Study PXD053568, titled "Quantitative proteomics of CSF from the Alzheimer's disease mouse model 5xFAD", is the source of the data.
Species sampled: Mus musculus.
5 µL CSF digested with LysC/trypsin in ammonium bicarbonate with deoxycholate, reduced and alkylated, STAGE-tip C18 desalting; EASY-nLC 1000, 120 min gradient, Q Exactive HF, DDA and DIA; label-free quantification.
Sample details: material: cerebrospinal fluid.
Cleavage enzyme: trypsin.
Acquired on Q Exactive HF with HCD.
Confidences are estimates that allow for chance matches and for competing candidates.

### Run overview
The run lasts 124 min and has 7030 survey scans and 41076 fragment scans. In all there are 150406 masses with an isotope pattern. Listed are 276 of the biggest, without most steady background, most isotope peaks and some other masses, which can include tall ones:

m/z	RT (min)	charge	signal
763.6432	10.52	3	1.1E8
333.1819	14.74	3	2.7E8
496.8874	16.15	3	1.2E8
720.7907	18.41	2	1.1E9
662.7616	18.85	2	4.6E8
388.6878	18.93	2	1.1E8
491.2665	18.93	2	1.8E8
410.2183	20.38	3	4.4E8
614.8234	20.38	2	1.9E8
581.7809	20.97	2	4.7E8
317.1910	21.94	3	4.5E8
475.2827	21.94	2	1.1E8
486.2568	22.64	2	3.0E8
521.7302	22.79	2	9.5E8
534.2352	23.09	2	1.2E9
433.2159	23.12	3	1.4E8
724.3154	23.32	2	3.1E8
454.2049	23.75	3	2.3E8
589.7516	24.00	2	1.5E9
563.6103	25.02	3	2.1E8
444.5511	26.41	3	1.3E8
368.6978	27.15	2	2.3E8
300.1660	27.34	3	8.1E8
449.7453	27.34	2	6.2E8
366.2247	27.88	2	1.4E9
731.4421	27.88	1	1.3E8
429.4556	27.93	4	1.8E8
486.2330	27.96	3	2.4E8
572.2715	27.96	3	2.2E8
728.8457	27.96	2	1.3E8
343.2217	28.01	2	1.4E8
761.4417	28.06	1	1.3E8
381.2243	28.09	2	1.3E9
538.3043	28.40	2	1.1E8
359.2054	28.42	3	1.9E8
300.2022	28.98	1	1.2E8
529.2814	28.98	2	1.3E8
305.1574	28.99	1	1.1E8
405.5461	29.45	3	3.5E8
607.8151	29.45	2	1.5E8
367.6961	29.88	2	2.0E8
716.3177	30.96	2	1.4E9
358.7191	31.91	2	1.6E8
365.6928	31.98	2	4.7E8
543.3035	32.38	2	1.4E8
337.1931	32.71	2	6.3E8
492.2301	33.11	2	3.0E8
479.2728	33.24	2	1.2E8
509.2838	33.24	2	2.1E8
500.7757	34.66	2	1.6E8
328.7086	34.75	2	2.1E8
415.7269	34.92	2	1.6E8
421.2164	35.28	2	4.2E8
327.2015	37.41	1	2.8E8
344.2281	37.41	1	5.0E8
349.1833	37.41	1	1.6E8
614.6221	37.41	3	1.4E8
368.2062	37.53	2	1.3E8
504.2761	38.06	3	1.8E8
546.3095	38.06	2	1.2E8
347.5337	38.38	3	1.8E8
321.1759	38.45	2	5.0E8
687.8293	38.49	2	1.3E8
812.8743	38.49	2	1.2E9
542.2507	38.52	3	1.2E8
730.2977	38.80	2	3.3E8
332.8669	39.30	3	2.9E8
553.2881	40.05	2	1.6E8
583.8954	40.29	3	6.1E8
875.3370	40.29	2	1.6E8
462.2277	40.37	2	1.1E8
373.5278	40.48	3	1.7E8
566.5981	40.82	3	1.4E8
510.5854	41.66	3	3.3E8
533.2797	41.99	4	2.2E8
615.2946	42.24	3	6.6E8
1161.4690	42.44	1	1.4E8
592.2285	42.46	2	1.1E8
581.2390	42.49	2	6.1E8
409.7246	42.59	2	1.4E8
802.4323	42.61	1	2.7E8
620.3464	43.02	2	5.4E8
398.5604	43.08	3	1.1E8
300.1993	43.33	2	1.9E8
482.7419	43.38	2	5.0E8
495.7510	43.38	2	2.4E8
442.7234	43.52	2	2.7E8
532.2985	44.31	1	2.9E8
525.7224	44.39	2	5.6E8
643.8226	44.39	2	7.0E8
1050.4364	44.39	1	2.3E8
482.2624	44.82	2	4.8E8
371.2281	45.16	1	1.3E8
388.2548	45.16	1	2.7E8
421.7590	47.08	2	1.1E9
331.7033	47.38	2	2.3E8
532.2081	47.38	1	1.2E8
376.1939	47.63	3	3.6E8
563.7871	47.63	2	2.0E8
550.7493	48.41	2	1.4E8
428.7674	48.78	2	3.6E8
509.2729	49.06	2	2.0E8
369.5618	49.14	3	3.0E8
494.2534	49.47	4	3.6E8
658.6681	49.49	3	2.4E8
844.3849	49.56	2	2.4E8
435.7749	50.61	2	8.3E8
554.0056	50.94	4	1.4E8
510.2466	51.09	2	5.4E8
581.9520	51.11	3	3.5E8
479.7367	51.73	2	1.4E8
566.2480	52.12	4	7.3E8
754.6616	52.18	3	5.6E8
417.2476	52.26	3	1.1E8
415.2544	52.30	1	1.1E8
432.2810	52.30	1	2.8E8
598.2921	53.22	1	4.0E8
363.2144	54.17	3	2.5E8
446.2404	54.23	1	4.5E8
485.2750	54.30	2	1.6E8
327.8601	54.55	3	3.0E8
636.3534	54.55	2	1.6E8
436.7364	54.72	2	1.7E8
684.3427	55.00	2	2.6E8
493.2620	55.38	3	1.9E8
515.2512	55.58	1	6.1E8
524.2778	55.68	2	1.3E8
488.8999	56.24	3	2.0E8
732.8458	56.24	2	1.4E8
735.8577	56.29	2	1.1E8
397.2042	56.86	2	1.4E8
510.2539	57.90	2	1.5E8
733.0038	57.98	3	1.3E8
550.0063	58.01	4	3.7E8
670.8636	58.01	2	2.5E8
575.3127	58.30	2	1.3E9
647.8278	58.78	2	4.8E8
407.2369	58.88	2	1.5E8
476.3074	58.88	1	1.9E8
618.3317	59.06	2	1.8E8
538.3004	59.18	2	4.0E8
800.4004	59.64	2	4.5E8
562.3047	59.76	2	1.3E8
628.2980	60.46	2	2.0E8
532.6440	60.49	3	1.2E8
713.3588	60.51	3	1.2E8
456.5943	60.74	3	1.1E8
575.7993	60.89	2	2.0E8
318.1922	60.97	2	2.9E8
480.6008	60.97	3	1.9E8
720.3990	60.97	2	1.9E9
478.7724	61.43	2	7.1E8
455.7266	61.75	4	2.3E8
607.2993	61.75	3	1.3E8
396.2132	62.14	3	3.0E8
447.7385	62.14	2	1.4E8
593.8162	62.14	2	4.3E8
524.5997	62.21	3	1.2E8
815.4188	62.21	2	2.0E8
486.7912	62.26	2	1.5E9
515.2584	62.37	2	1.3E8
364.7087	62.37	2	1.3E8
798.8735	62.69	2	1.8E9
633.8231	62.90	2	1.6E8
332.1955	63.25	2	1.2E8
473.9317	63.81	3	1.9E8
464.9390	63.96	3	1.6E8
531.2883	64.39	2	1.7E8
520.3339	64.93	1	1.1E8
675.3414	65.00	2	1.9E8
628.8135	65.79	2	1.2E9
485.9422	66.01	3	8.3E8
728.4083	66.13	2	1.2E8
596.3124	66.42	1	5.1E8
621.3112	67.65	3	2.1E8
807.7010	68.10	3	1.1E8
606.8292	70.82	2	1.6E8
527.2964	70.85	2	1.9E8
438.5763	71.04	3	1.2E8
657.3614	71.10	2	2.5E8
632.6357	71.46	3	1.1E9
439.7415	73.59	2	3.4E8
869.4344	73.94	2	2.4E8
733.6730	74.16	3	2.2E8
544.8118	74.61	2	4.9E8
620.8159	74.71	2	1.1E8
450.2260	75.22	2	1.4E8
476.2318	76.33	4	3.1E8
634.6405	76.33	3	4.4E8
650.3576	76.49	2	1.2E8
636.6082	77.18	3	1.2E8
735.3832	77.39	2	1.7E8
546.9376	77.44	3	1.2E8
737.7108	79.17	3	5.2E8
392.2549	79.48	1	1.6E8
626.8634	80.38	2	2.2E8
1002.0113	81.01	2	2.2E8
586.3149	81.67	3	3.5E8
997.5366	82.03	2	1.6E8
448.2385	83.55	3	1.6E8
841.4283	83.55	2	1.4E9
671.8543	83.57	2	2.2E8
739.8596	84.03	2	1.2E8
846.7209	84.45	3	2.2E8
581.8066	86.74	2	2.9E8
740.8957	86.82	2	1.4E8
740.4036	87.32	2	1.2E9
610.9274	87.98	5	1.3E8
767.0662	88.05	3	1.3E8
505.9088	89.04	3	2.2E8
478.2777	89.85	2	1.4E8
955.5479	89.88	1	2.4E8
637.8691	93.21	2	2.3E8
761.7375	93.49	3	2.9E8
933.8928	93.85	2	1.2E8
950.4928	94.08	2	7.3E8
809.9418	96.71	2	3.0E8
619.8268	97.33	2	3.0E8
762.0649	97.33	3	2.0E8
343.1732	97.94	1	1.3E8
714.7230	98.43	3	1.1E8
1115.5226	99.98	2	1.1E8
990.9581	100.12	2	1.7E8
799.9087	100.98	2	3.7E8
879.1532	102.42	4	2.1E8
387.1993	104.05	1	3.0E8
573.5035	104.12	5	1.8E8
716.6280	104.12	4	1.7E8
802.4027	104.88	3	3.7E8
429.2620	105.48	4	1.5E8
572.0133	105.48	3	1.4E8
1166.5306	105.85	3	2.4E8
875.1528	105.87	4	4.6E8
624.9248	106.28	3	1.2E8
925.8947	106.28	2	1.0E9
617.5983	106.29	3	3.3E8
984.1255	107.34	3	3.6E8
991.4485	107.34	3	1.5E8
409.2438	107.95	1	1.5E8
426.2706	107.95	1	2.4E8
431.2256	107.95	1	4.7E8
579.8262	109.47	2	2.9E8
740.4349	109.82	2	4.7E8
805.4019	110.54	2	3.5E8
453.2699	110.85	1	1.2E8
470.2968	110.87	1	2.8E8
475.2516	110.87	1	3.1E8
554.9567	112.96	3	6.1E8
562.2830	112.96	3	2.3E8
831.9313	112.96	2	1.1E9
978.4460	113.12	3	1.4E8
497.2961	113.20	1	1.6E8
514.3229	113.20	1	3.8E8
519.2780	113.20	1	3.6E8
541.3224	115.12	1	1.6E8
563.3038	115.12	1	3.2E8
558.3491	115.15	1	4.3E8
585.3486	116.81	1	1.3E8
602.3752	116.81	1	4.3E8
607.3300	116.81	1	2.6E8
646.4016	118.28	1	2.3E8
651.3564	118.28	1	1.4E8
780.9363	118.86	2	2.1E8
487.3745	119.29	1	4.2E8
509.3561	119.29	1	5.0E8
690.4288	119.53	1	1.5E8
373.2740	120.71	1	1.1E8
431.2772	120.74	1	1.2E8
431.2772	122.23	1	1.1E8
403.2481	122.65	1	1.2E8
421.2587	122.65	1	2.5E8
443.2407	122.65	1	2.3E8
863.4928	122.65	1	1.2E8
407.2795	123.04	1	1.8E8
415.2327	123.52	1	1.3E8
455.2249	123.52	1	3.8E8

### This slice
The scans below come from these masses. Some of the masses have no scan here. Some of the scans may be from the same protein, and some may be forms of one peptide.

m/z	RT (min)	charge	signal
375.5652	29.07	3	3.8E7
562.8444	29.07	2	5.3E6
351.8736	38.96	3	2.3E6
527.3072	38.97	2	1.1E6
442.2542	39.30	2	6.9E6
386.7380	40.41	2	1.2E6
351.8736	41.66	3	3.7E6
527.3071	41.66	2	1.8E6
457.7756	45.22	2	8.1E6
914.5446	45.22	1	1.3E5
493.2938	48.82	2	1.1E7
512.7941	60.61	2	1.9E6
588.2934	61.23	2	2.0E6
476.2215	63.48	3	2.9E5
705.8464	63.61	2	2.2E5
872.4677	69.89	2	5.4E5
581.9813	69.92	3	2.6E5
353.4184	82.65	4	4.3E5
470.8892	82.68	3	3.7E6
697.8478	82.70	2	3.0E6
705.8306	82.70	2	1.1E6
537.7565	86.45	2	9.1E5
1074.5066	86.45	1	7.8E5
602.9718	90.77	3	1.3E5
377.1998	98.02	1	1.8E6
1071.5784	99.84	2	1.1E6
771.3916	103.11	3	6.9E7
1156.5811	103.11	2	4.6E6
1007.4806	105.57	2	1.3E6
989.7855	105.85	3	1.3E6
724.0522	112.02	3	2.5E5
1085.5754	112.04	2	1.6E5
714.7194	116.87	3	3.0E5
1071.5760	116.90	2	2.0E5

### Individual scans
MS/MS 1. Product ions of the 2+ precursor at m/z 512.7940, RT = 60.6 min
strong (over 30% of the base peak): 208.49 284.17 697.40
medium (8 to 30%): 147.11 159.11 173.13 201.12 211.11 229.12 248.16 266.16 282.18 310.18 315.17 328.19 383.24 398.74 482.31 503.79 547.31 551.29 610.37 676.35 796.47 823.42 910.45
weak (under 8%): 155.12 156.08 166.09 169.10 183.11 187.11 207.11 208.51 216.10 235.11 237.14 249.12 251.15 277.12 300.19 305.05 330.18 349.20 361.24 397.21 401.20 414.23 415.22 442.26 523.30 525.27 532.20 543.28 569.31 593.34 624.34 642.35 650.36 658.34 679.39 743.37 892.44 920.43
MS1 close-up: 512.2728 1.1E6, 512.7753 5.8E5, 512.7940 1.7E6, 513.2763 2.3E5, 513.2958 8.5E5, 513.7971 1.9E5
Leading candidate: (fo)-LSVSQVVHK
Confidence: 90%
Other candidates: none close
Protein: Serine protease inhibitor A3K (Serpina3k, P07759) (or a close relative)
Ion assignments: y1 at 147.11; y2 at 284.17; y3 at 383.24; y4 at 482.31; y5 at 610.37; y6 at 697.40; y6++ at 349.20; y7 at 796.47; y7++ at 398.74; y8++ at 442.26; b2 at 229.12; b3 at 328.19; b4 at 415.22; b5 at 543.28; b6 at 642.35; y2-H2O at 266.16; y5-NH3 at 593.34; y6-H2O at 679.39; b2-H2O at 211.11; b3-H2O at 310.18; b4-H2O at 397.21; b5-H2O at 525.27; b6-H2O at 624.34; a2 at 201.12; a3 at 300.19; precursor-H2O++ at 503.79; int SV-CO at 159.11; int SV-H2O at 169.10; int SV at 187.11; int SQ at 216.10; int VH at 237.14; int VSQ at 315.17; int VSQV at 414.23

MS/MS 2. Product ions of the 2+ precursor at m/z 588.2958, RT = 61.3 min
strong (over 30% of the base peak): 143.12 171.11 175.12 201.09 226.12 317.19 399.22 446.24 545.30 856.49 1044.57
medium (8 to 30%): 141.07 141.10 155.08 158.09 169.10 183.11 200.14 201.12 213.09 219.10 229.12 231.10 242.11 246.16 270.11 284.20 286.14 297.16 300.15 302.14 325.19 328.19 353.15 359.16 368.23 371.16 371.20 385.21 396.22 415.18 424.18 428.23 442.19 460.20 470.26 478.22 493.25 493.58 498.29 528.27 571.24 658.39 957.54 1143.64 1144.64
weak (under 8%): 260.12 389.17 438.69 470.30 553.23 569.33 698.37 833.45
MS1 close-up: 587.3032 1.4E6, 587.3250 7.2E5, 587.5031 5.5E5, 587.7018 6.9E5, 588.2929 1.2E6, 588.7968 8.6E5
Leading candidate: AVLDVAETGTEA
Confidence: 99%
Other candidates: none close
Protein: Serine protease inhibitor A3K (Serpina3k, P07759) (or a close relative)
Ion assignments: y2 at 219.10; y5 at 478.22; b2 at 171.11; b3 at 284.20; b4 at 399.22; b5 at 498.29; b6 at 569.33; b7 at 698.37; y2-H2O at 201.09; y3-H2O at 302.14; y4-H2O at 359.16; y5-H2O at 460.20; a2 at 143.12; a5 at 470.30; int TGT-H2O at 242.11; int TGT at 260.12; int DVA at 286.14; int VAE at 300.15; int VLD at 328.19; int ETGT at 389.17; int DVAE at 415.18

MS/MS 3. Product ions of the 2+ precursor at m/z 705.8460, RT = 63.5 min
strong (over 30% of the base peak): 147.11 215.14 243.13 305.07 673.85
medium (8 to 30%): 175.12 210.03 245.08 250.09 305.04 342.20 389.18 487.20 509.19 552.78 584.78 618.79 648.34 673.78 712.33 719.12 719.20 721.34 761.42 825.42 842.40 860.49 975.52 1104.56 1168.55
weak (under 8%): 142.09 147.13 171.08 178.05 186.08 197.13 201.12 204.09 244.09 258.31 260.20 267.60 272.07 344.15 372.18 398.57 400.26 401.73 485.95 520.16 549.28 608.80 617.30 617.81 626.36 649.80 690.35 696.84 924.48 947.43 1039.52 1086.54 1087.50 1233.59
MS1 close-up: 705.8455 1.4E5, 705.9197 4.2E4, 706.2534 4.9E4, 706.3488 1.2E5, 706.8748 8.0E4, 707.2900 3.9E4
Leading candidate: LEEDVLPEM(ox)GIK with a sodium ion in place of a proton (+21.982 Da); the site is not settled
Confidence: 85%
Other candidates: none close
Protein: Serine protease inhibitor A3K (Serpina3k, P07759)
Ion assignments: y1 at 147.11; y2 at 260.20; y6 at 712.33; y7 at 825.42; y8 at 924.48; y9 at 1039.52; y10 at 1168.55; y10++ at 584.78; b2 at 243.13; b3 at 372.18; b4 at 487.20; b8 at 947.43; y4-CH4SO at 400.26; y6-CH4SO at 648.34; y7-CH4SO at 761.42; y8-CH4SO at 860.49; y9-CH4SO at 975.52; y10-CH4SO at 1104.56; y10-CH4SO++ at 552.78; a2 at 215.14; precursor-CH4SO++ at 673.85; precursor-H2O++ at 696.84; int EDV at 344.15

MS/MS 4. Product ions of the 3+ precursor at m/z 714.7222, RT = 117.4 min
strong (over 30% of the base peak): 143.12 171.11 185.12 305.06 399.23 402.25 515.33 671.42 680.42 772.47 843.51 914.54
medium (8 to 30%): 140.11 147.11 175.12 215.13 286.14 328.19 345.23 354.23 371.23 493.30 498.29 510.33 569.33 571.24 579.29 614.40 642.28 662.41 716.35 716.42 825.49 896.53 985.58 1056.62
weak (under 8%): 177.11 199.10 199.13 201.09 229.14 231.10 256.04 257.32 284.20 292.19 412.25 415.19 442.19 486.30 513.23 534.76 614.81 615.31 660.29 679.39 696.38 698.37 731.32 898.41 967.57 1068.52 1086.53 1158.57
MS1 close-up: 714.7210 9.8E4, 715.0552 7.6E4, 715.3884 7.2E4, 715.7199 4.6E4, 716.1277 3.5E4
Relative to scan 2, this peptide measures about 966.57 Da heavier. Recurring here: that scan's b2, b3, b4, b5, b6 and b7.
Leading candidate: AVLDVAETGTEAAAATGVIGGIR
Confidence: 99%
Other candidates: none close
Protein: Serine protease inhibitor A3K (Serpina3k, P07759)
Ion assignments: y1 at 175.12; y3 at 345.23; y4 at 402.25; y5 at 515.33; y6 at 614.40; y7 at 671.42; y8 at 772.47; y9 at 843.51; y10 at 914.54; y11 at 985.58; y12 at 1056.62; b2 at 171.11; b3 at 284.20; b4 at 399.23; b5 at 498.29; b6 at 569.33; b7 at 698.37; b11 at 1086.53; y9-H2O at 825.49; y10-H2O at 896.53; y11-H2O at 967.57; b11-H2O at 1068.52; a2 at 143.12; a4 at 371.23; int AE at 201.09; int ET at 231.10; int DVA at 286.14; int VLD at 328.19; int DVAE at 415.19

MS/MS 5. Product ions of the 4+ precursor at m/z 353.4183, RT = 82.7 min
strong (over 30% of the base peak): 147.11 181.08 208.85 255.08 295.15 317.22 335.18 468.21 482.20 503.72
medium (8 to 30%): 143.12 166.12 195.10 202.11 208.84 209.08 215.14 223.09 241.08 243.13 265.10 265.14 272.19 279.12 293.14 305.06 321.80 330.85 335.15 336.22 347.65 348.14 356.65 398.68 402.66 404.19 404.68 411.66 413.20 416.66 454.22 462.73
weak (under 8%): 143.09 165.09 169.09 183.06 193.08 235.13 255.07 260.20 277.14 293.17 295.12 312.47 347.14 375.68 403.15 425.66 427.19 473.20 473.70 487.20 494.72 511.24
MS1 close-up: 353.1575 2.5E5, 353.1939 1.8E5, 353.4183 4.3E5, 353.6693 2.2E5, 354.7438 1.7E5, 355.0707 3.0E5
The same neutral mass as scan 3, at another charge, but 19 min later. A modification may sit on another residue here, which would move the fragments between the two sites. Recurring here: that scan's b2, b4, y1 and y2.
Leading candidate: LEEDVLPEMGIK, carrying a calcium ion in place of two protons (+37.947 Da) at an undetermined site
Confidence: 90%
Other candidates: none close
Protein: Serine protease inhibitor A3K (Serpina3k, P07759)
Ion assignments: y1 at 147.11; y2 at 260.20; y3 at 317.22; y6++ at 356.65; y7++ at 413.20; y8++ at 462.73; b2 at 243.13; b4 at 487.20; y6-H2O++ at 347.65; y6-NH3++ at 348.14; y7-H2O++ at 404.19; y7-NH3++ at 404.68; y8-NH3++ at 454.22; y9-H2O++ at 511.24; a2 at 215.14

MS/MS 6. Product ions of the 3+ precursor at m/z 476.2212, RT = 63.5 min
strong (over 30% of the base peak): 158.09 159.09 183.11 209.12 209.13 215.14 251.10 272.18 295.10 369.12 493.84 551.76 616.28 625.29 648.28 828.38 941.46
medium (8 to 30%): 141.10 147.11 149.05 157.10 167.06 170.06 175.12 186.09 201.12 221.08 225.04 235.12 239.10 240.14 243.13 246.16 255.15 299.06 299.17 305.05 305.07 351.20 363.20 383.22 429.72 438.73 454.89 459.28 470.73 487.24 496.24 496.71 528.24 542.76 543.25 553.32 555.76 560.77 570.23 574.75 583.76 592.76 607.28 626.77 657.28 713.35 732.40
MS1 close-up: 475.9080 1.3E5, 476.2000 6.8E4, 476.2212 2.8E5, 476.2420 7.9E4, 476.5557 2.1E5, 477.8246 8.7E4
Leading candidate: unassigned

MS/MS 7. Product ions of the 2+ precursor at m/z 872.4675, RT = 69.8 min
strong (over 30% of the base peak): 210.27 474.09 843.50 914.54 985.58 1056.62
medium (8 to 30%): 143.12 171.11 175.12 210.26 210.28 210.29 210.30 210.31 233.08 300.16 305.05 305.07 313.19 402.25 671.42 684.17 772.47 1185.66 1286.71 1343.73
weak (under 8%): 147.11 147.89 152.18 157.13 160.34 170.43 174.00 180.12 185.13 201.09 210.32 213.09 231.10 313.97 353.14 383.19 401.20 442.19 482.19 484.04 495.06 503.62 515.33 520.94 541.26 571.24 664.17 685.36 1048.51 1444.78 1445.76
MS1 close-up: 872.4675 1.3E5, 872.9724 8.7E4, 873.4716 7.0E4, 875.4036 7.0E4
Relative to scan 4, the neutral mass is about 398.22 Da lighter. Recurring here: that scan's y4, y5, y7, y8, y9, y10, y11 and y12. Shifted by that mass: scan 4's b6 to 171.11 (b2 here), b7 to 300.16 (b3 here).
Leading candidate: VAETGTEAAAATGVIGGIR
Confidence: 99%
Other candidates: none close
Protein: Serine protease inhibitor A3K (Serpina3k, P07759)
Ion assignments: y1 at 175.12; y4 at 402.25; y5 at 515.33; y7 at 671.42; y8 at 772.47; y9 at 843.50; y10 at 914.54; y11 at 985.58; y12 at 1056.62; y13 at 1185.66; y14 at 1286.71; y15 at 1343.73; y16 at 1444.78; b2 at 171.11; b3 at 300.16; b4 at 401.20; b4-H2O at 383.19; b6-H2O at 541.26; a2 at 143.12; int AE at 201.09; int ET-H2O at 213.09; int ET at 231.10

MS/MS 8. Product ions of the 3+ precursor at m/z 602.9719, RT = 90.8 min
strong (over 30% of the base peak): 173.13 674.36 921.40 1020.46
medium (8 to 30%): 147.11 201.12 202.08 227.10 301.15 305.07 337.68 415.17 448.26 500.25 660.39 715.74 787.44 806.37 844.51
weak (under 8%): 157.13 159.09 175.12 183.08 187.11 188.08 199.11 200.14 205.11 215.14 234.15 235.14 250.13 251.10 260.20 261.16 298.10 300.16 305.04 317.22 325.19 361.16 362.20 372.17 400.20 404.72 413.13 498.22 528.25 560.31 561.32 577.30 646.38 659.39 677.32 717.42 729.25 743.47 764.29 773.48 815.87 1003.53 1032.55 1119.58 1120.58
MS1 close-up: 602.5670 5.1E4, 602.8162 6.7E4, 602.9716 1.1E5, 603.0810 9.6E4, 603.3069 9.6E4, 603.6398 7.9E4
Relative to scan 5, this peptide measures about 396.25 Da heavier. Shared peaks include that scan's y1, y2 and y3.
Leading candidate: DYRLEEDVLPEMGIK
Confidence: 99%
Other candidates: none close
Protein: Serine protease inhibitor A3K (Serpina3k, P07759) (or a close relative)
Ion assignments: y1 at 147.11; y2 at 260.20; y3 at 317.22; y4 at 448.26; y5 at 577.30; y6 at 674.36; y6++ at 337.68; y7 at 787.44; b6 at 806.37; b7 at 921.40; b8 at 1020.46; a2 at 251.10; int PE-CO at 199.11; int PE at 227.10; int PEMG at 415.17; int PEMGI at 528.25

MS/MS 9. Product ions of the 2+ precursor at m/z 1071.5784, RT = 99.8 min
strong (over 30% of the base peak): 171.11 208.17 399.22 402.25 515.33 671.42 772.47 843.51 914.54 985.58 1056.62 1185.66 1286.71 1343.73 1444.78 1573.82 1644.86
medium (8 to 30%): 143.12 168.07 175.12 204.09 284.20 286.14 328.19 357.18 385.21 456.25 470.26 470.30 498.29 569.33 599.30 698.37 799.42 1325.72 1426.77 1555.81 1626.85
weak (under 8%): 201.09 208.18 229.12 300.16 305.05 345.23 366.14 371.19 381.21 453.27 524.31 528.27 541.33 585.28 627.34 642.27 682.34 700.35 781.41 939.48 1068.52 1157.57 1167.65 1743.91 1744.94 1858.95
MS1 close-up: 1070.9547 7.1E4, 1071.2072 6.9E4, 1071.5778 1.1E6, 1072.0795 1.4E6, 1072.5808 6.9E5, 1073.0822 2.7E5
The same neutral mass as scan 4, in a different charge state, but 18 min earlier. Shared peaks include that scan's y4, y5, y7, y8, y9, y10, y11 and y12.
Leading candidate: AVLDVAETGTEAAAATGVIGGIR
Confidence: 99%
Other candidates: none close
Protein: Serine protease inhibitor A3K (Serpina3k, P07759)
Ion assignments: y1 at 175.12; y3 at 345.23; y4 at 402.25; y5 at 515.33; y7 at 671.42; y8 at 772.47; y9 at 843.51; y10 at 914.54; y11 at 985.58; y12 at 1056.62; y13 at 1185.66; y14 at 1286.71; y15 at 1343.73; y16 at 1444.78; y17 at 1573.82; y18 at 1644.86; y19 at 1743.91; y20 at 1858.95; b2 at 171.11; b3 at 284.20; b4 at 399.22; b5 at 498.29; b6 at 569.33; b7 at 698.37; b8 at 799.42; b12 at 1157.57; y13-H2O at 1167.65; y15-H2O at 1325.72; y16-H2O at 1426.77; y17-H2O at 1555.81; y18-H2O at 1626.85; b4-H2O at 381.21; b8-H2O at 781.41; b10-H2O at 939.48; b11-H2O at 1068.52; a2 at 143.12; a5 at 470.30; a6 at 541.33; int AE at 201.09; int LD at 229.12; int DVA at 286.14; int VAE at 300.16; int VLD at 328.19

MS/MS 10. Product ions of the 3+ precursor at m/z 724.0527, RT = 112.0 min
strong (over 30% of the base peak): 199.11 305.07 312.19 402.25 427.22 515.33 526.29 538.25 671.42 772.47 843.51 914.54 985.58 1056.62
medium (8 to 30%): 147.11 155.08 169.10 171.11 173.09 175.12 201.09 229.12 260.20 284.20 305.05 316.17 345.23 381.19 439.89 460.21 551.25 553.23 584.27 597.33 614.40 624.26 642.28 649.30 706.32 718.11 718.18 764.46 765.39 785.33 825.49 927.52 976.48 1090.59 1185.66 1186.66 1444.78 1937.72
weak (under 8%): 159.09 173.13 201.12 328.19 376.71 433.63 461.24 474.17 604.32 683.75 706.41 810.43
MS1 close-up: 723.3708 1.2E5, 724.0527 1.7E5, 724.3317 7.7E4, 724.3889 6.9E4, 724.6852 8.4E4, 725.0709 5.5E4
Relative to scan 4, this peptide measures about 27.99 Da heavier. The peaks in common include scan 4's y5, y6, y7, y8, y9, y10, y11 and y12. Shifted by that mass: scan 4's b2 to 199.11, b3 to 312.19, b4 to 427.22, b5 to 526.29, b6 to 597.33.
Leading candidate: (fo)-AVLDVAETGTEAAAATGVIGGIR
Confidence: 85%
Other candidates: none close
Protein: Serine protease inhibitor A3K (Serpina3k, P07759)
Ion assignments: y1 at 175.12; y3 at 345.23; y4 at 402.25; y5 at 515.33; y6 at 614.40; y7 at 671.42; y8 at 772.47; y9 at 843.51; y10 at 914.54; y11 at 985.58; y12 at 1056.62; y13 at 1185.66; y16 at 1444.78; b2 at 199.11; b3 at 312.19; b4 at 427.22; b5 at 526.29; b6 at 597.33; a2 at 171.11; a3 at 284.20; int AT-H2O at 155.08; int AT at 173.09; int AE at 201.09; int LD-CO at 201.12; int LD at 229.12; int VLD at 328.19; y13 isotope at 1186.66

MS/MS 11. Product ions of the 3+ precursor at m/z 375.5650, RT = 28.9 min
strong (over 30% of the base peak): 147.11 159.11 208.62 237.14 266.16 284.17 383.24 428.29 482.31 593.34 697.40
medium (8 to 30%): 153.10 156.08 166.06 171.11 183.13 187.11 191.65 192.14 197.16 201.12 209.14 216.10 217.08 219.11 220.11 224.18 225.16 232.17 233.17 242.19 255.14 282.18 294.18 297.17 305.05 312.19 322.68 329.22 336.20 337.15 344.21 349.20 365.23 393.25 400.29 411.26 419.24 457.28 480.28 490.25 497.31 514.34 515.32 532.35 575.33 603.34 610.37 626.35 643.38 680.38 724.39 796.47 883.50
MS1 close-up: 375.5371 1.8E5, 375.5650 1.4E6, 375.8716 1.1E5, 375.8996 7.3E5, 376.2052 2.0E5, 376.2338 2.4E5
Against scan 1, the neutral mass is about 100.10 Da heavier. Recurring here: scan 1's y1, y2, y3, y4, y5, y6, y6++ and y7. Moved by the same mass: scan 1's b2 to 329.22 (b3 here), b3 to 428.29 (b4 here), b4 to 515.32 (b5 here), b5 to 643.38 (b6 here).
Leading candidate: KLSVSQVVHK
Confidence: 99%
Other candidates: none close
Protein: Serine protease inhibitor A3K (Serpina3k, P07759)
Ion assignments: y1 at 147.11; y2 at 284.17; y3 at 383.24; y4 at 482.31; y5 at 610.37; y6 at 697.40; y6++ at 349.20; y7 at 796.47; y8 at 883.50; b2 at 242.19; b3 at 329.22; b4 at 428.29; b5 at 515.32; b6 at 643.38; y2-H2O at 266.16; y3-H2O at 365.23; y5-NH3 at 593.34; y5-NH3++ at 297.17; y6-NH3 at 680.38; b2-H2O at 224.18; b2-NH3 at 225.16; b3-NH3 at 312.19; b4-NH3 at 411.26; b5-H2O at 497.31; b6-NH3 at 626.35; a4 at 400.29; int SV-CO at 159.11; int SV at 187.11; int LS at 201.12; int VH-CO at 209.14; int SQ at 216.10; int VH at 237.14; int VVH at 336.20

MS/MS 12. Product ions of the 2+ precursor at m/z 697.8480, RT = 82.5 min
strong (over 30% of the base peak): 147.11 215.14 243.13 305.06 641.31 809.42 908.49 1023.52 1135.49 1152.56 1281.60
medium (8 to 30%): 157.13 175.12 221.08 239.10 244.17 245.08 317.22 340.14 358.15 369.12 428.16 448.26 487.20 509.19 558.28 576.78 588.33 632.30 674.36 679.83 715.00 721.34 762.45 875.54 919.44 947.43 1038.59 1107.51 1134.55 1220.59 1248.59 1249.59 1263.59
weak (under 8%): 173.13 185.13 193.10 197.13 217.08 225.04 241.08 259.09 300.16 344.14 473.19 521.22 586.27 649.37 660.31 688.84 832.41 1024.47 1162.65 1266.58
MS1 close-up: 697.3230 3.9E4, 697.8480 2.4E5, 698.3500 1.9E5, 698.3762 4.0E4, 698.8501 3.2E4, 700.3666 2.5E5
Leading candidate: unknown

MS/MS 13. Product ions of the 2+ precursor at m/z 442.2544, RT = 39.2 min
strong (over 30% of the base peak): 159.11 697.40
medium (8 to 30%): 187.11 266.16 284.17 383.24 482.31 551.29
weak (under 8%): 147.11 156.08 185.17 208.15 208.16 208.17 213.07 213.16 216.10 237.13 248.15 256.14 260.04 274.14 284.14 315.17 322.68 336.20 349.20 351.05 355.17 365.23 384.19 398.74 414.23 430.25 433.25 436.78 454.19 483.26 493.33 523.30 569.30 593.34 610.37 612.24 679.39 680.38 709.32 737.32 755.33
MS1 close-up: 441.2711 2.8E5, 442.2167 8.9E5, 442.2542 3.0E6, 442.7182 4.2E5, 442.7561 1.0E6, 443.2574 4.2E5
Against scan 11, this peptide measures about 241.18 Da lighter. Shared peaks include that scan's y1, y2, y3, y4, y5, y6 and y6++. Shifted by that mass: scan 11's b4 to 187.11 (b2 here), b5 to 274.14 (b3 here).
Leading candidate: SVSQVVHK
Confidence: 99%
Other candidates: none close
Protein: Serine protease inhibitor A3K (Serpina3k, P07759) (or a close relative)
Ion assignments: y1 at 147.11; y2 at 284.17; y3 at 383.24; y4 at 482.31; y5 at 610.37; y6 at 697.40; y6++ at 349.20; y7++ at 398.74; b2 at 187.11; b3 at 274.14; y2-H2O at 266.16; y3-H2O at 365.23; y5-NH3 at 593.34; y6-H2O at 679.39; b4-H2O at 384.19; b5-H2O at 483.26; a2 at 159.11; precursor-H2O++ at 433.25; int SQ at 216.10; int VH at 237.13; int VSQ at 315.17; int VVH at 336.20; int VSQV at 414.23

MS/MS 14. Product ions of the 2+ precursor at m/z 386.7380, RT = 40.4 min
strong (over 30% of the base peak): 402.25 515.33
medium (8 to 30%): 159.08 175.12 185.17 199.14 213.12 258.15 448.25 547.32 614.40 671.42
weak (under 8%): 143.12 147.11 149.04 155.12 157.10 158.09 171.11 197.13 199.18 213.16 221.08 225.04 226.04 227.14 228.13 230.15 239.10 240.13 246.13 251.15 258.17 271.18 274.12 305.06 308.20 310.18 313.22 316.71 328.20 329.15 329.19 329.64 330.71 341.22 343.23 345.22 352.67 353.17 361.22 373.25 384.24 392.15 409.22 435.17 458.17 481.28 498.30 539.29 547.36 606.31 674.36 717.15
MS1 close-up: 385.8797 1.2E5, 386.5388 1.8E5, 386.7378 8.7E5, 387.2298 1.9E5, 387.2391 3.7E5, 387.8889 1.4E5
Compared with scan 7, this peptide measures about 971.46 Da lighter. Recurring here: scan 7's y1, y4, y5 and y7.
Leading candidate: TGVIGGIR
Confidence: 99%
Other candidates: none close
Protein: Serine protease inhibitor A3K (Serpina3k, P07759)
Ion assignments: y1 at 175.12; y3 at 345.22; y4 at 402.25; y5 at 515.33; y5++ at 258.17; y6 at 614.40; y7 at 671.42; b2 at 159.08; b3 at 258.15; y1-NH3 at 158.09; y2-NH3 at 271.18; y3-NH3 at 328.20; y4-H2O at 384.24; y5-NH3 at 498.30; b3-H2O at 240.13; a3 at 230.15; int IG-CO at 143.12; int GV at 157.10; int IG at 171.11; int VI-CO at 185.17; int VI at 213.16; int IGG at 228.13; int IGGI at 341.22

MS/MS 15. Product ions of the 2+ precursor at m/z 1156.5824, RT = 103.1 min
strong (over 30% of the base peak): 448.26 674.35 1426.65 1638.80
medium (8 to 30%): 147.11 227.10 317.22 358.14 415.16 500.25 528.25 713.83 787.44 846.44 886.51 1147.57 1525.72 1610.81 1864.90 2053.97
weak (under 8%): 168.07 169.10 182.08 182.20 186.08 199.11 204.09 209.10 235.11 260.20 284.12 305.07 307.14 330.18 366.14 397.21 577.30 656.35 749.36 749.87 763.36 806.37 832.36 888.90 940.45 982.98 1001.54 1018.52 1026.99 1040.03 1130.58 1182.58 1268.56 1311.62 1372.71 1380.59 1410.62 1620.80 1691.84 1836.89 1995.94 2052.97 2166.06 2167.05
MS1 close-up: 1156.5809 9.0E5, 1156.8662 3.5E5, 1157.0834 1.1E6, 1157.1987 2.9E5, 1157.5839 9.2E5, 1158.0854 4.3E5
Compared with scan 8, this peptide measures about 505.26 Da heavier. The peaks in common include that scan's y1, y2, y3, y4, y5, y6 and y7. Moved by the same mass: scan 8's b6 to 1311.62 (b11 here), b7 to 1426.65 (b12 here), b8 to 1525.72 (b13 here).
Leading candidate: FSIASDYRLEEDVLPEMGIK
Confidence: 99%
Other candidates: none close
Protein: Serine protease inhibitor A3K (Serpina3k, P07759) (or a close relative)
Ion assignments: y1 at 147.11; y2 at 260.20; y3 at 317.22; y4 at 448.26; y5 at 577.30; y6 at 674.35; y7 at 787.44; y8 at 886.51; y9 at 1001.54; y10 at 1130.58; y12 at 1372.71; y14++ at 846.44; y17++ at 982.98; b2 at 235.11; b8 at 940.45; b10 at 1182.58; b11 at 1311.62; b12 at 1426.65; b12++ at 713.83; b13 at 1525.72; b13++ at 763.36; b14 at 1638.80; b16 at 1864.90; b17 at 1995.94; b18 at 2052.97; b18++ at 1026.99; b19 at 2166.06; y6-H2O at 656.35; b3-H2O at 330.18; b14-H2O at 1620.80; a14 at 1610.81; a16 at 1836.89; precursor-H2O++ at 1147.57; int PE-CO at 199.11; int PE at 227.10; int PEM at 358.14; int PEMG at 415.16; int PEMGI at 528.25; b18 isotope at 2053.97; b19 isotope at 2167.05

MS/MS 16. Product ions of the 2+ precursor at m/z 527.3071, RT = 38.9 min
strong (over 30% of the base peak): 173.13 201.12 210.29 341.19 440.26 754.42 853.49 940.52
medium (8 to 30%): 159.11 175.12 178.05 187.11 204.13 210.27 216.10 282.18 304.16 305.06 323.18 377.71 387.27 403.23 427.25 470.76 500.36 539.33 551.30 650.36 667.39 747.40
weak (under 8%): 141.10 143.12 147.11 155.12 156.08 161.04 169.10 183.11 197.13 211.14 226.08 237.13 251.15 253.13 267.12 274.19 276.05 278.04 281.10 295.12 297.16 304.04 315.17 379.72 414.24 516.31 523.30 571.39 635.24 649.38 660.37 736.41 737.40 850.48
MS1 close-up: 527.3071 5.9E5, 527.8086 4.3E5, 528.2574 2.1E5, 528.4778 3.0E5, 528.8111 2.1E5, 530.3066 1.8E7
Leading candidate: LSVSQVVHK(cam)
Confidence: 75%
Other candidates: none close
Protein: Serine protease inhibitor A3K (Serpina3k, P07759) (or a close relative), if the peptide is right
Ion assignments: y1 at 204.13; y2 at 341.19; y3 at 440.26; y4 at 539.33; y5 at 667.39; y6 at 754.42; y6++ at 377.71; y7 at 853.49; y7++ at 427.25; y8 at 940.52; y8++ at 470.76; b2 at 201.12; b8 at 850.48; y1-NH3 at 187.11; y2-H2O at 323.18; y5-NH3 at 650.36; y6-H2O at 736.41; y6-NH3 at 737.40; b2-H2O at 183.11; b3-H2O at 282.18; a2 at 173.13; int SQ at 216.10; int VH at 237.13; int VSQ-H2O at 297.16; int VSQ at 315.17; int VSQV at 414.24

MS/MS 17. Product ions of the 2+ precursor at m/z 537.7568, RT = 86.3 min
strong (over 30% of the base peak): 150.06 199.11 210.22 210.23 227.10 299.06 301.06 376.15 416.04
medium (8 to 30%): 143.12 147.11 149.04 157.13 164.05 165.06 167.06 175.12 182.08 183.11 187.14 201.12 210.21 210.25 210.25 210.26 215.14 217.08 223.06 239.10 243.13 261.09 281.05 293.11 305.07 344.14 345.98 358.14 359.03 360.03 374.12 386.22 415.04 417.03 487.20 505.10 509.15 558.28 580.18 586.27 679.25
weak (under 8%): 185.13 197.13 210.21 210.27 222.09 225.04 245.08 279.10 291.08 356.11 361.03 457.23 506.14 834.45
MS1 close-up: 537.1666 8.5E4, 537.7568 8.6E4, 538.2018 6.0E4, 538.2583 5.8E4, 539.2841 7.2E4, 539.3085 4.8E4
Compared with scan 3, this peptide measures about 336.18 Da lighter. Recurring here: scan 3's b2 and b4. Shifted by that mass: that scan's y6 to 376.15 (y3 here).
Leading candidate: LEEDVLPEM
Confidence: 99%
Other candidates: none close
Protein: Serine protease inhibitor A3K (Serpina3k, P07759)
Ion assignments: y1 at 150.06; y2 at 279.10; y3 at 376.15; b2 at 243.13; b4 at 487.20; b5 at 586.27; y2-H2O at 261.09; y3-H2O at 358.14; a2 at 215.14; a5 at 558.28

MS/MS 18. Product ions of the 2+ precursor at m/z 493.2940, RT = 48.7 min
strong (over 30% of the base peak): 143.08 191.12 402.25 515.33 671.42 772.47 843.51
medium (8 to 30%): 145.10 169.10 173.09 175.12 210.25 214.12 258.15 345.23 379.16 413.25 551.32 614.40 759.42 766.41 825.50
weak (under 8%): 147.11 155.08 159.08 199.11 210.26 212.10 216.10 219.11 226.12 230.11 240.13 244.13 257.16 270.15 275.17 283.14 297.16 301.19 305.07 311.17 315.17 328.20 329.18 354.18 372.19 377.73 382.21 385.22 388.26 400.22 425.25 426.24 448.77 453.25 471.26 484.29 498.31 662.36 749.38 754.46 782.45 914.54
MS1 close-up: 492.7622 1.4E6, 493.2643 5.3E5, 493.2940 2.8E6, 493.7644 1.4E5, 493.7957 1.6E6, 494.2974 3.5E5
Against scan 14, this peptide measures about 213.11 Da heavier. Shared peaks include that scan's y1, y3, y4, y5, y6 and y7. Moved by the same mass: scan 14's b2 to 372.19 (b5 here), b3 to 471.26 (b6 here).
Leading candidate: AAATGVIGGIR
Confidence: 99%
Other candidates: none close
Protein: Serine protease inhibitor A3K (Serpina3k, P07759)
Ion assignments: y1 at 175.12; y3 at 345.23; y4 at 402.25; y5 at 515.33; y6 at 614.40; y7 at 671.42; y8 at 772.47; y9 at 843.51; y10 at 914.54; b2 at 143.08; b3 at 214.12; b4 at 315.17; b5 at 372.19; b6 at 471.26; y3-NH3 at 328.20; y4-NH3 at 385.22; y5-NH3 at 498.31; y8-H2O at 754.46; y8-H2O++ at 377.73; y9-H2O at 825.50; y9-H2O++ at 413.25; y10-H2O++ at 448.77; b4-H2O at 297.16; b5-H2O at 354.18; b6-H2O at 453.25; precursor-H2O++ at 484.29; int AT-CO at 145.10; int AT-H2O at 155.08; int TG at 159.08; int AT at 173.09; int ATG-H2O at 212.10; int AAT-H2O at 226.12; int ATG at 230.11; int TGV-H2O at 240.13; int AAT at 244.13; int TGV at 258.15; int ATGV at 329.18

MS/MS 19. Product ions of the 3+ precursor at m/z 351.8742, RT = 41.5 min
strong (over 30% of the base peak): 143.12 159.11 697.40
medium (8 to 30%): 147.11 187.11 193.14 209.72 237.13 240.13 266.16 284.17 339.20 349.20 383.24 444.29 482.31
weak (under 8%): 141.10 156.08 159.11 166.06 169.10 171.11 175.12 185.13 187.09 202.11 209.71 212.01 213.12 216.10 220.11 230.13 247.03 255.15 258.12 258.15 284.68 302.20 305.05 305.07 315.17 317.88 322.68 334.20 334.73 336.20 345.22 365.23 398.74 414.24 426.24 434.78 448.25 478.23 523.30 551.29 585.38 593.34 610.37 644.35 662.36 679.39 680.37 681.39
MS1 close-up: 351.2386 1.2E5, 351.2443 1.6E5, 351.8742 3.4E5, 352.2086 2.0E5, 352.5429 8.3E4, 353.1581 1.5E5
Relative to scan 1, the neutral mass is about 29.03 Da heavier. The peaks in common include that scan's y1, y2, y3, y4, y5, y6, y6++ and y7++. Shifted by that mass: scan 1's b2 to 258.15.
Leading candidate: (cam)-LSVSQVVHK
Confidence: 85%
Other candidates: none close
Protein: Serine protease inhibitor A3K (Serpina3k, P07759) (or a close relative)
Ion assignments: y1 at 147.11; y2 at 284.17; y3 at 383.24; y4 at 482.31; y5 at 610.37; y6 at 697.40; y6++ at 349.20; y7++ at 398.74; b1 at 171.11; b2 at 258.15; y2-H2O at 266.16; y3-H2O at 365.23; y5-NH3 at 593.34; y6-H2O at 679.39; y6-NH3 at 680.37; b2-H2O at 240.13; b3-H2O at 339.20; b4-H2O at 426.24; a1 at 143.12; int SV-CO at 159.11; int SV-H2O at 169.10; int SV at 187.11; int SQ at 216.10; int VH at 237.13; int VSQ at 315.17; int VVH at 336.20; int VSQV at 414.24

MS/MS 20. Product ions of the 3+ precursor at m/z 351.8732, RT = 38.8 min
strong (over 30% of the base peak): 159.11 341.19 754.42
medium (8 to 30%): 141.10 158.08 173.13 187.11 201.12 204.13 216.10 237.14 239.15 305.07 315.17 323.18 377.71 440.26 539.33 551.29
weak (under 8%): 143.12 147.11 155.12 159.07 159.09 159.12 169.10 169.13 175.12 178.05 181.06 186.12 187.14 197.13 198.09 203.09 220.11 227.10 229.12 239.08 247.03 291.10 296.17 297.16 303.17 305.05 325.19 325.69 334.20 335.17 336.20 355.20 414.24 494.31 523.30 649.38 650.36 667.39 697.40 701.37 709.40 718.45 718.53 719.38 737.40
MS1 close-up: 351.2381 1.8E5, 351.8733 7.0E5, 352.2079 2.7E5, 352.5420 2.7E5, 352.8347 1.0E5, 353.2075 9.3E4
Leading candidate: LSVSQVVHK(cam)
Confidence: 70%
Other candidates: none close
Protein: Serine protease inhibitor A3K (Serpina3k, P07759) (or a close relative), if the peptide is right
Ion assignments: y1 at 204.13; y2 at 341.19; y3 at 440.26; y4 at 539.33; y5 at 667.39; y5++ at 334.20; y6 at 754.42; y6++ at 377.71; b2 at 201.12; y1-H2O at 186.12; y1-NH3 at 187.11; y2-H2O at 323.18; y5-NH3 at 650.36; y5-NH3++ at 325.69; a2 at 173.13; int SQ-H2O at 198.09; int SQ at 216.10; int VH at 237.14; int VSQ-H2O at 297.16; int VSQ at 315.17; int VVH at 336.20; int VSQV at 414.24

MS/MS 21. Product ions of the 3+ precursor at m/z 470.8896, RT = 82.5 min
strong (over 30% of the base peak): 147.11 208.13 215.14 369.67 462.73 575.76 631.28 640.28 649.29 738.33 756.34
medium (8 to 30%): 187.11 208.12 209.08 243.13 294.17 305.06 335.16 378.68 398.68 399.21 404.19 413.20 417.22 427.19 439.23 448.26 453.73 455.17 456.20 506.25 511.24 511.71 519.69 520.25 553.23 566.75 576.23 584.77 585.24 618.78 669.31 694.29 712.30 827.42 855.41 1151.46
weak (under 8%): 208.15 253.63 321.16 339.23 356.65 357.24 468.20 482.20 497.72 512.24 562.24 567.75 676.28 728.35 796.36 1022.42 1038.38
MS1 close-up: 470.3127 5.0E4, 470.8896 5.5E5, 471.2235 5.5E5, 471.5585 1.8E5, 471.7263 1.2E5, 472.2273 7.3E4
The same neutral mass as scan 5, at another charge and at about the same time. Recurring here: that scan's b2, y1, y6++, y7++ and y8++.
Leading candidate: LEEDVLPEMGIK with a calcium ion in place of two protons (+37.947 Da) (unlocalised)
Confidence: 90%
Other candidates: none close
Protein: Serine protease inhibitor A3K (Serpina3k, P07759)
Ion assignments: y1 at 147.11; y4 at 448.26; y6 at 712.30; y6++ at 356.65; y7++ at 413.20; y8++ at 462.73; y9++ at 520.25; y10++ at 584.77; y11++ at 649.29; b2 at 243.13; b10 at 1151.46; y6-H2O at 694.29; y7-H2O++ at 404.19; y8-H2O++ at 453.73; y9-H2O++ at 511.24; y10-H2O++ at 575.76; y11-H2O++ at 640.28; a2 at 215.14

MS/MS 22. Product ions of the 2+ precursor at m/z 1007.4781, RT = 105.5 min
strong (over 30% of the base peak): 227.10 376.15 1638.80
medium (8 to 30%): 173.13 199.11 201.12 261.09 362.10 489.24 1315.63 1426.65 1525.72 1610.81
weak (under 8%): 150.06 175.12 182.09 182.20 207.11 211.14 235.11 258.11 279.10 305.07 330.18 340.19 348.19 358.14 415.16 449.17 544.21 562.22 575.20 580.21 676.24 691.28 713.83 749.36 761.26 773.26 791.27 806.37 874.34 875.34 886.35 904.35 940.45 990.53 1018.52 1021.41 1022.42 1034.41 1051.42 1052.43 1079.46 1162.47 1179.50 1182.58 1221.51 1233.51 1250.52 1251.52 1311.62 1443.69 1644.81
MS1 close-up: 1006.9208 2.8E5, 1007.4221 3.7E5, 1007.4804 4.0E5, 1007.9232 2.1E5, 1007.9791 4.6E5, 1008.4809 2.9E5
Relative to scan 15, this peptide measures about 298.21 Da lighter. Recurring here: scan 15's b2, b8, b10, b11, b12, b12++, b13 and b14. Shifted by that mass: scan 15's y6 to 376.15 (y3 here), y7 to 489.24 (y4 here).
Leading candidate: FSIASDYRLEEDVLPEM
Confidence: 99%
Other candidates: none close
Protein: Serine protease inhibitor A3K (Serpina3k, P07759) (or a close relative)
Ion assignments: y1 at 150.06; y2 at 279.10; y3 at 376.15; y4 at 489.24; b2 at 235.11; b3 at 348.19; b8 at 940.45; b10 at 1182.58; b11 at 1311.62; b12 at 1426.65; b12++ at 713.83; b13 at 1525.72; b14 at 1638.80; y2-H2O at 261.09; y3-H2O at 358.14; b3-H2O at 330.18; a2 at 207.11; a14 at 1610.81; int SI-CO at 173.13; int PE-CO at 199.11; int SI at 201.12; int LP at 211.14; int PE at 227.10; int LPE at 340.19

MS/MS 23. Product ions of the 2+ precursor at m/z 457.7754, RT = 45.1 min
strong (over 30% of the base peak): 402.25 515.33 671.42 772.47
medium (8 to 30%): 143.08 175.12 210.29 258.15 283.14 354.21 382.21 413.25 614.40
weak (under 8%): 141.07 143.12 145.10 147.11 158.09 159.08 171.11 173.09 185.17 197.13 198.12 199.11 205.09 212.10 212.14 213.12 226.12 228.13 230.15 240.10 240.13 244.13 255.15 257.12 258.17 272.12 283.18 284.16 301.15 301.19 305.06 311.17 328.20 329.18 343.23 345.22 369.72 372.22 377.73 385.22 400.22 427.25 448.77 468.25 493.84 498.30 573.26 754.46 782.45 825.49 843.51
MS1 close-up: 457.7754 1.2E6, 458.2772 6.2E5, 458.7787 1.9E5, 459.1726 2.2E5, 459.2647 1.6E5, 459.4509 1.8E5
Relative to scan 18, the neutral mass is about 71.04 Da lighter. The peaks in common include scan 18's y1, y3, y4, y5, y6, y7, y8 and y9. Moved by the same mass: scan 18's b4 to 244.13 (b3 here), b5 to 301.15 (b4 here), b6 to 400.22 (b5 here).
Leading candidate: AATGVIGGIR
Confidence: 99%
Other candidates: none close
Protein: Serine protease inhibitor A3K (Serpina3k, P07759)
Ion assignments: y1 at 175.12; y3 at 345.22; y4 at 402.25; y5 at 515.33; y5++ at 258.17; y6 at 614.40; y7 at 671.42; y8 at 772.47; y9 at 843.51; b2 at 143.08; b3 at 244.13; b4 at 301.15; b5 at 400.22; y1-NH3 at 158.09; y3-NH3 at 328.20; y4-NH3 at 385.22; y5-NH3 at 498.30; y8-H2O at 754.46; y8-H2O++ at 377.73; y9-H2O at 825.49; y9-H2O++ at 413.25; b3-H2O at 226.12; b4-H2O at 283.14; b5-H2O at 382.21; a5 at 372.22; precursor-H2O++ at 448.77; int TG-H2O at 141.07; int IG-CO at 143.12; int AT-CO at 145.10; int TG at 159.08; int IG at 171.11; int AT at 173.09; int IGG at 228.13; int TGV-H2O at 240.13; int TGV at 258.15; int ATGV at 329.18

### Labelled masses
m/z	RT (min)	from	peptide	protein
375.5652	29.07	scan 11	KLSVSQVVHK	Serpina3k
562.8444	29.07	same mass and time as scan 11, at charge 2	KLSVSQVVHK	Serpina3k
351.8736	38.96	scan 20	LSVSQVVHK(cam) (uncertain)	Serpina3k (or a close relative), if the peptide is right
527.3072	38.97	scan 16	LSVSQVVHK(cam) (uncertain)	Serpina3k (or a close relative), if the peptide is right
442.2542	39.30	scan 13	SVSQVVHK	Serpina3k (or a close relative)
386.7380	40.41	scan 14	TGVIGGIR	Serpina3k
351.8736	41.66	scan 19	(cam)-LSVSQVVHK	Serpina3k (or a close relative)
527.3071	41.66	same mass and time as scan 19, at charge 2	(cam)-LSVSQVVHK	Serpina3k (or a close relative)
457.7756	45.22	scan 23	AATGVIGGIR	Serpina3k
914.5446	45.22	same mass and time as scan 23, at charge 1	AATGVIGGIR	Serpina3k
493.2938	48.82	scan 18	AAATGVIGGIR	Serpina3k
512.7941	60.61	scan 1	(fo)-LSVSQVVHK	Serpina3k (or a close relative)
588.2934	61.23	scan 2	AVLDVAETGTEA	Serpina3k (or a close relative)
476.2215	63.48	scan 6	unknown	-
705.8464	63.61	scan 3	LEEDVLPEM(ox)GIK and a sodium ion in place of a proton (+21.982 Da), position not fixed by the fragments	Serpina3k
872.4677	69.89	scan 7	VAETGTEAAAATGVIGGIR	Serpina3k
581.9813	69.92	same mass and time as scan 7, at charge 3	VAETGTEAAAATGVIGGIR	Serpina3k
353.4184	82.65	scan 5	LEEDVLPEMGIK with a calcium ion in place of two protons (+37.947 Da) (unlocalised)	Serpina3k
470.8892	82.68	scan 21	LEEDVLPEMGIK with a calcium ion in place of two protons (+37.947 Da) (unlocalised)	Serpina3k
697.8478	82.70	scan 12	unknown	-
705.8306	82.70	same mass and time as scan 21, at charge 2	LEEDVLPEMGIK and a calcium ion in place of two protons (+37.947 Da), position not fixed by the fragments	Serpina3k
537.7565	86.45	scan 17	LEEDVLPEM	Serpina3k
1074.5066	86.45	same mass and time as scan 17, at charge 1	LEEDVLPEM	Serpina3k
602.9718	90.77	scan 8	DYRLEEDVLPEMGIK	Serpina3k (or a close relative)
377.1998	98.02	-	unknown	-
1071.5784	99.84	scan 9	AVLDVAETGTEAAAATGVIGGIR	Serpina3k
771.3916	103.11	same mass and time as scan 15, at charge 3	FSIASDYRLEEDVLPEMGIK	Serpina3k (or a close relative)
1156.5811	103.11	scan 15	FSIASDYRLEEDVLPEMGIK	Serpina3k (or a close relative)
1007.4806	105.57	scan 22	FSIASDYRLEEDVLPEM	Serpina3k (or a close relative)
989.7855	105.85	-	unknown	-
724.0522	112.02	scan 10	(fo)-AVLDVAETGTEAAAATGVIGGIR	Serpina3k
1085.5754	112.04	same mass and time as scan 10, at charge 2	(fo)-AVLDVAETGTEAAAATGVIGGIR	Serpina3k
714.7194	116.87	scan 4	AVLDVAETGTEAAAATGVIGGIR	Serpina3k
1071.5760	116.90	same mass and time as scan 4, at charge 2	AVLDVAETGTEAAAATGVIGGIR	Serpina3k

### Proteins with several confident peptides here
- Scans 1, 2, 3, 4, 5, 7, 8, 9, 10, 11, 13, 14, 15, 17, 18, 19, 21, 22 and 23: 14 peptides of Serine protease inhibitor A3K (Serpina3k, P07759). These scans cover residues 315-334 and 351-383 of its 418 residues. 6 of the peptides could also come from a close relative. Scans 16 and 20 may belong here too.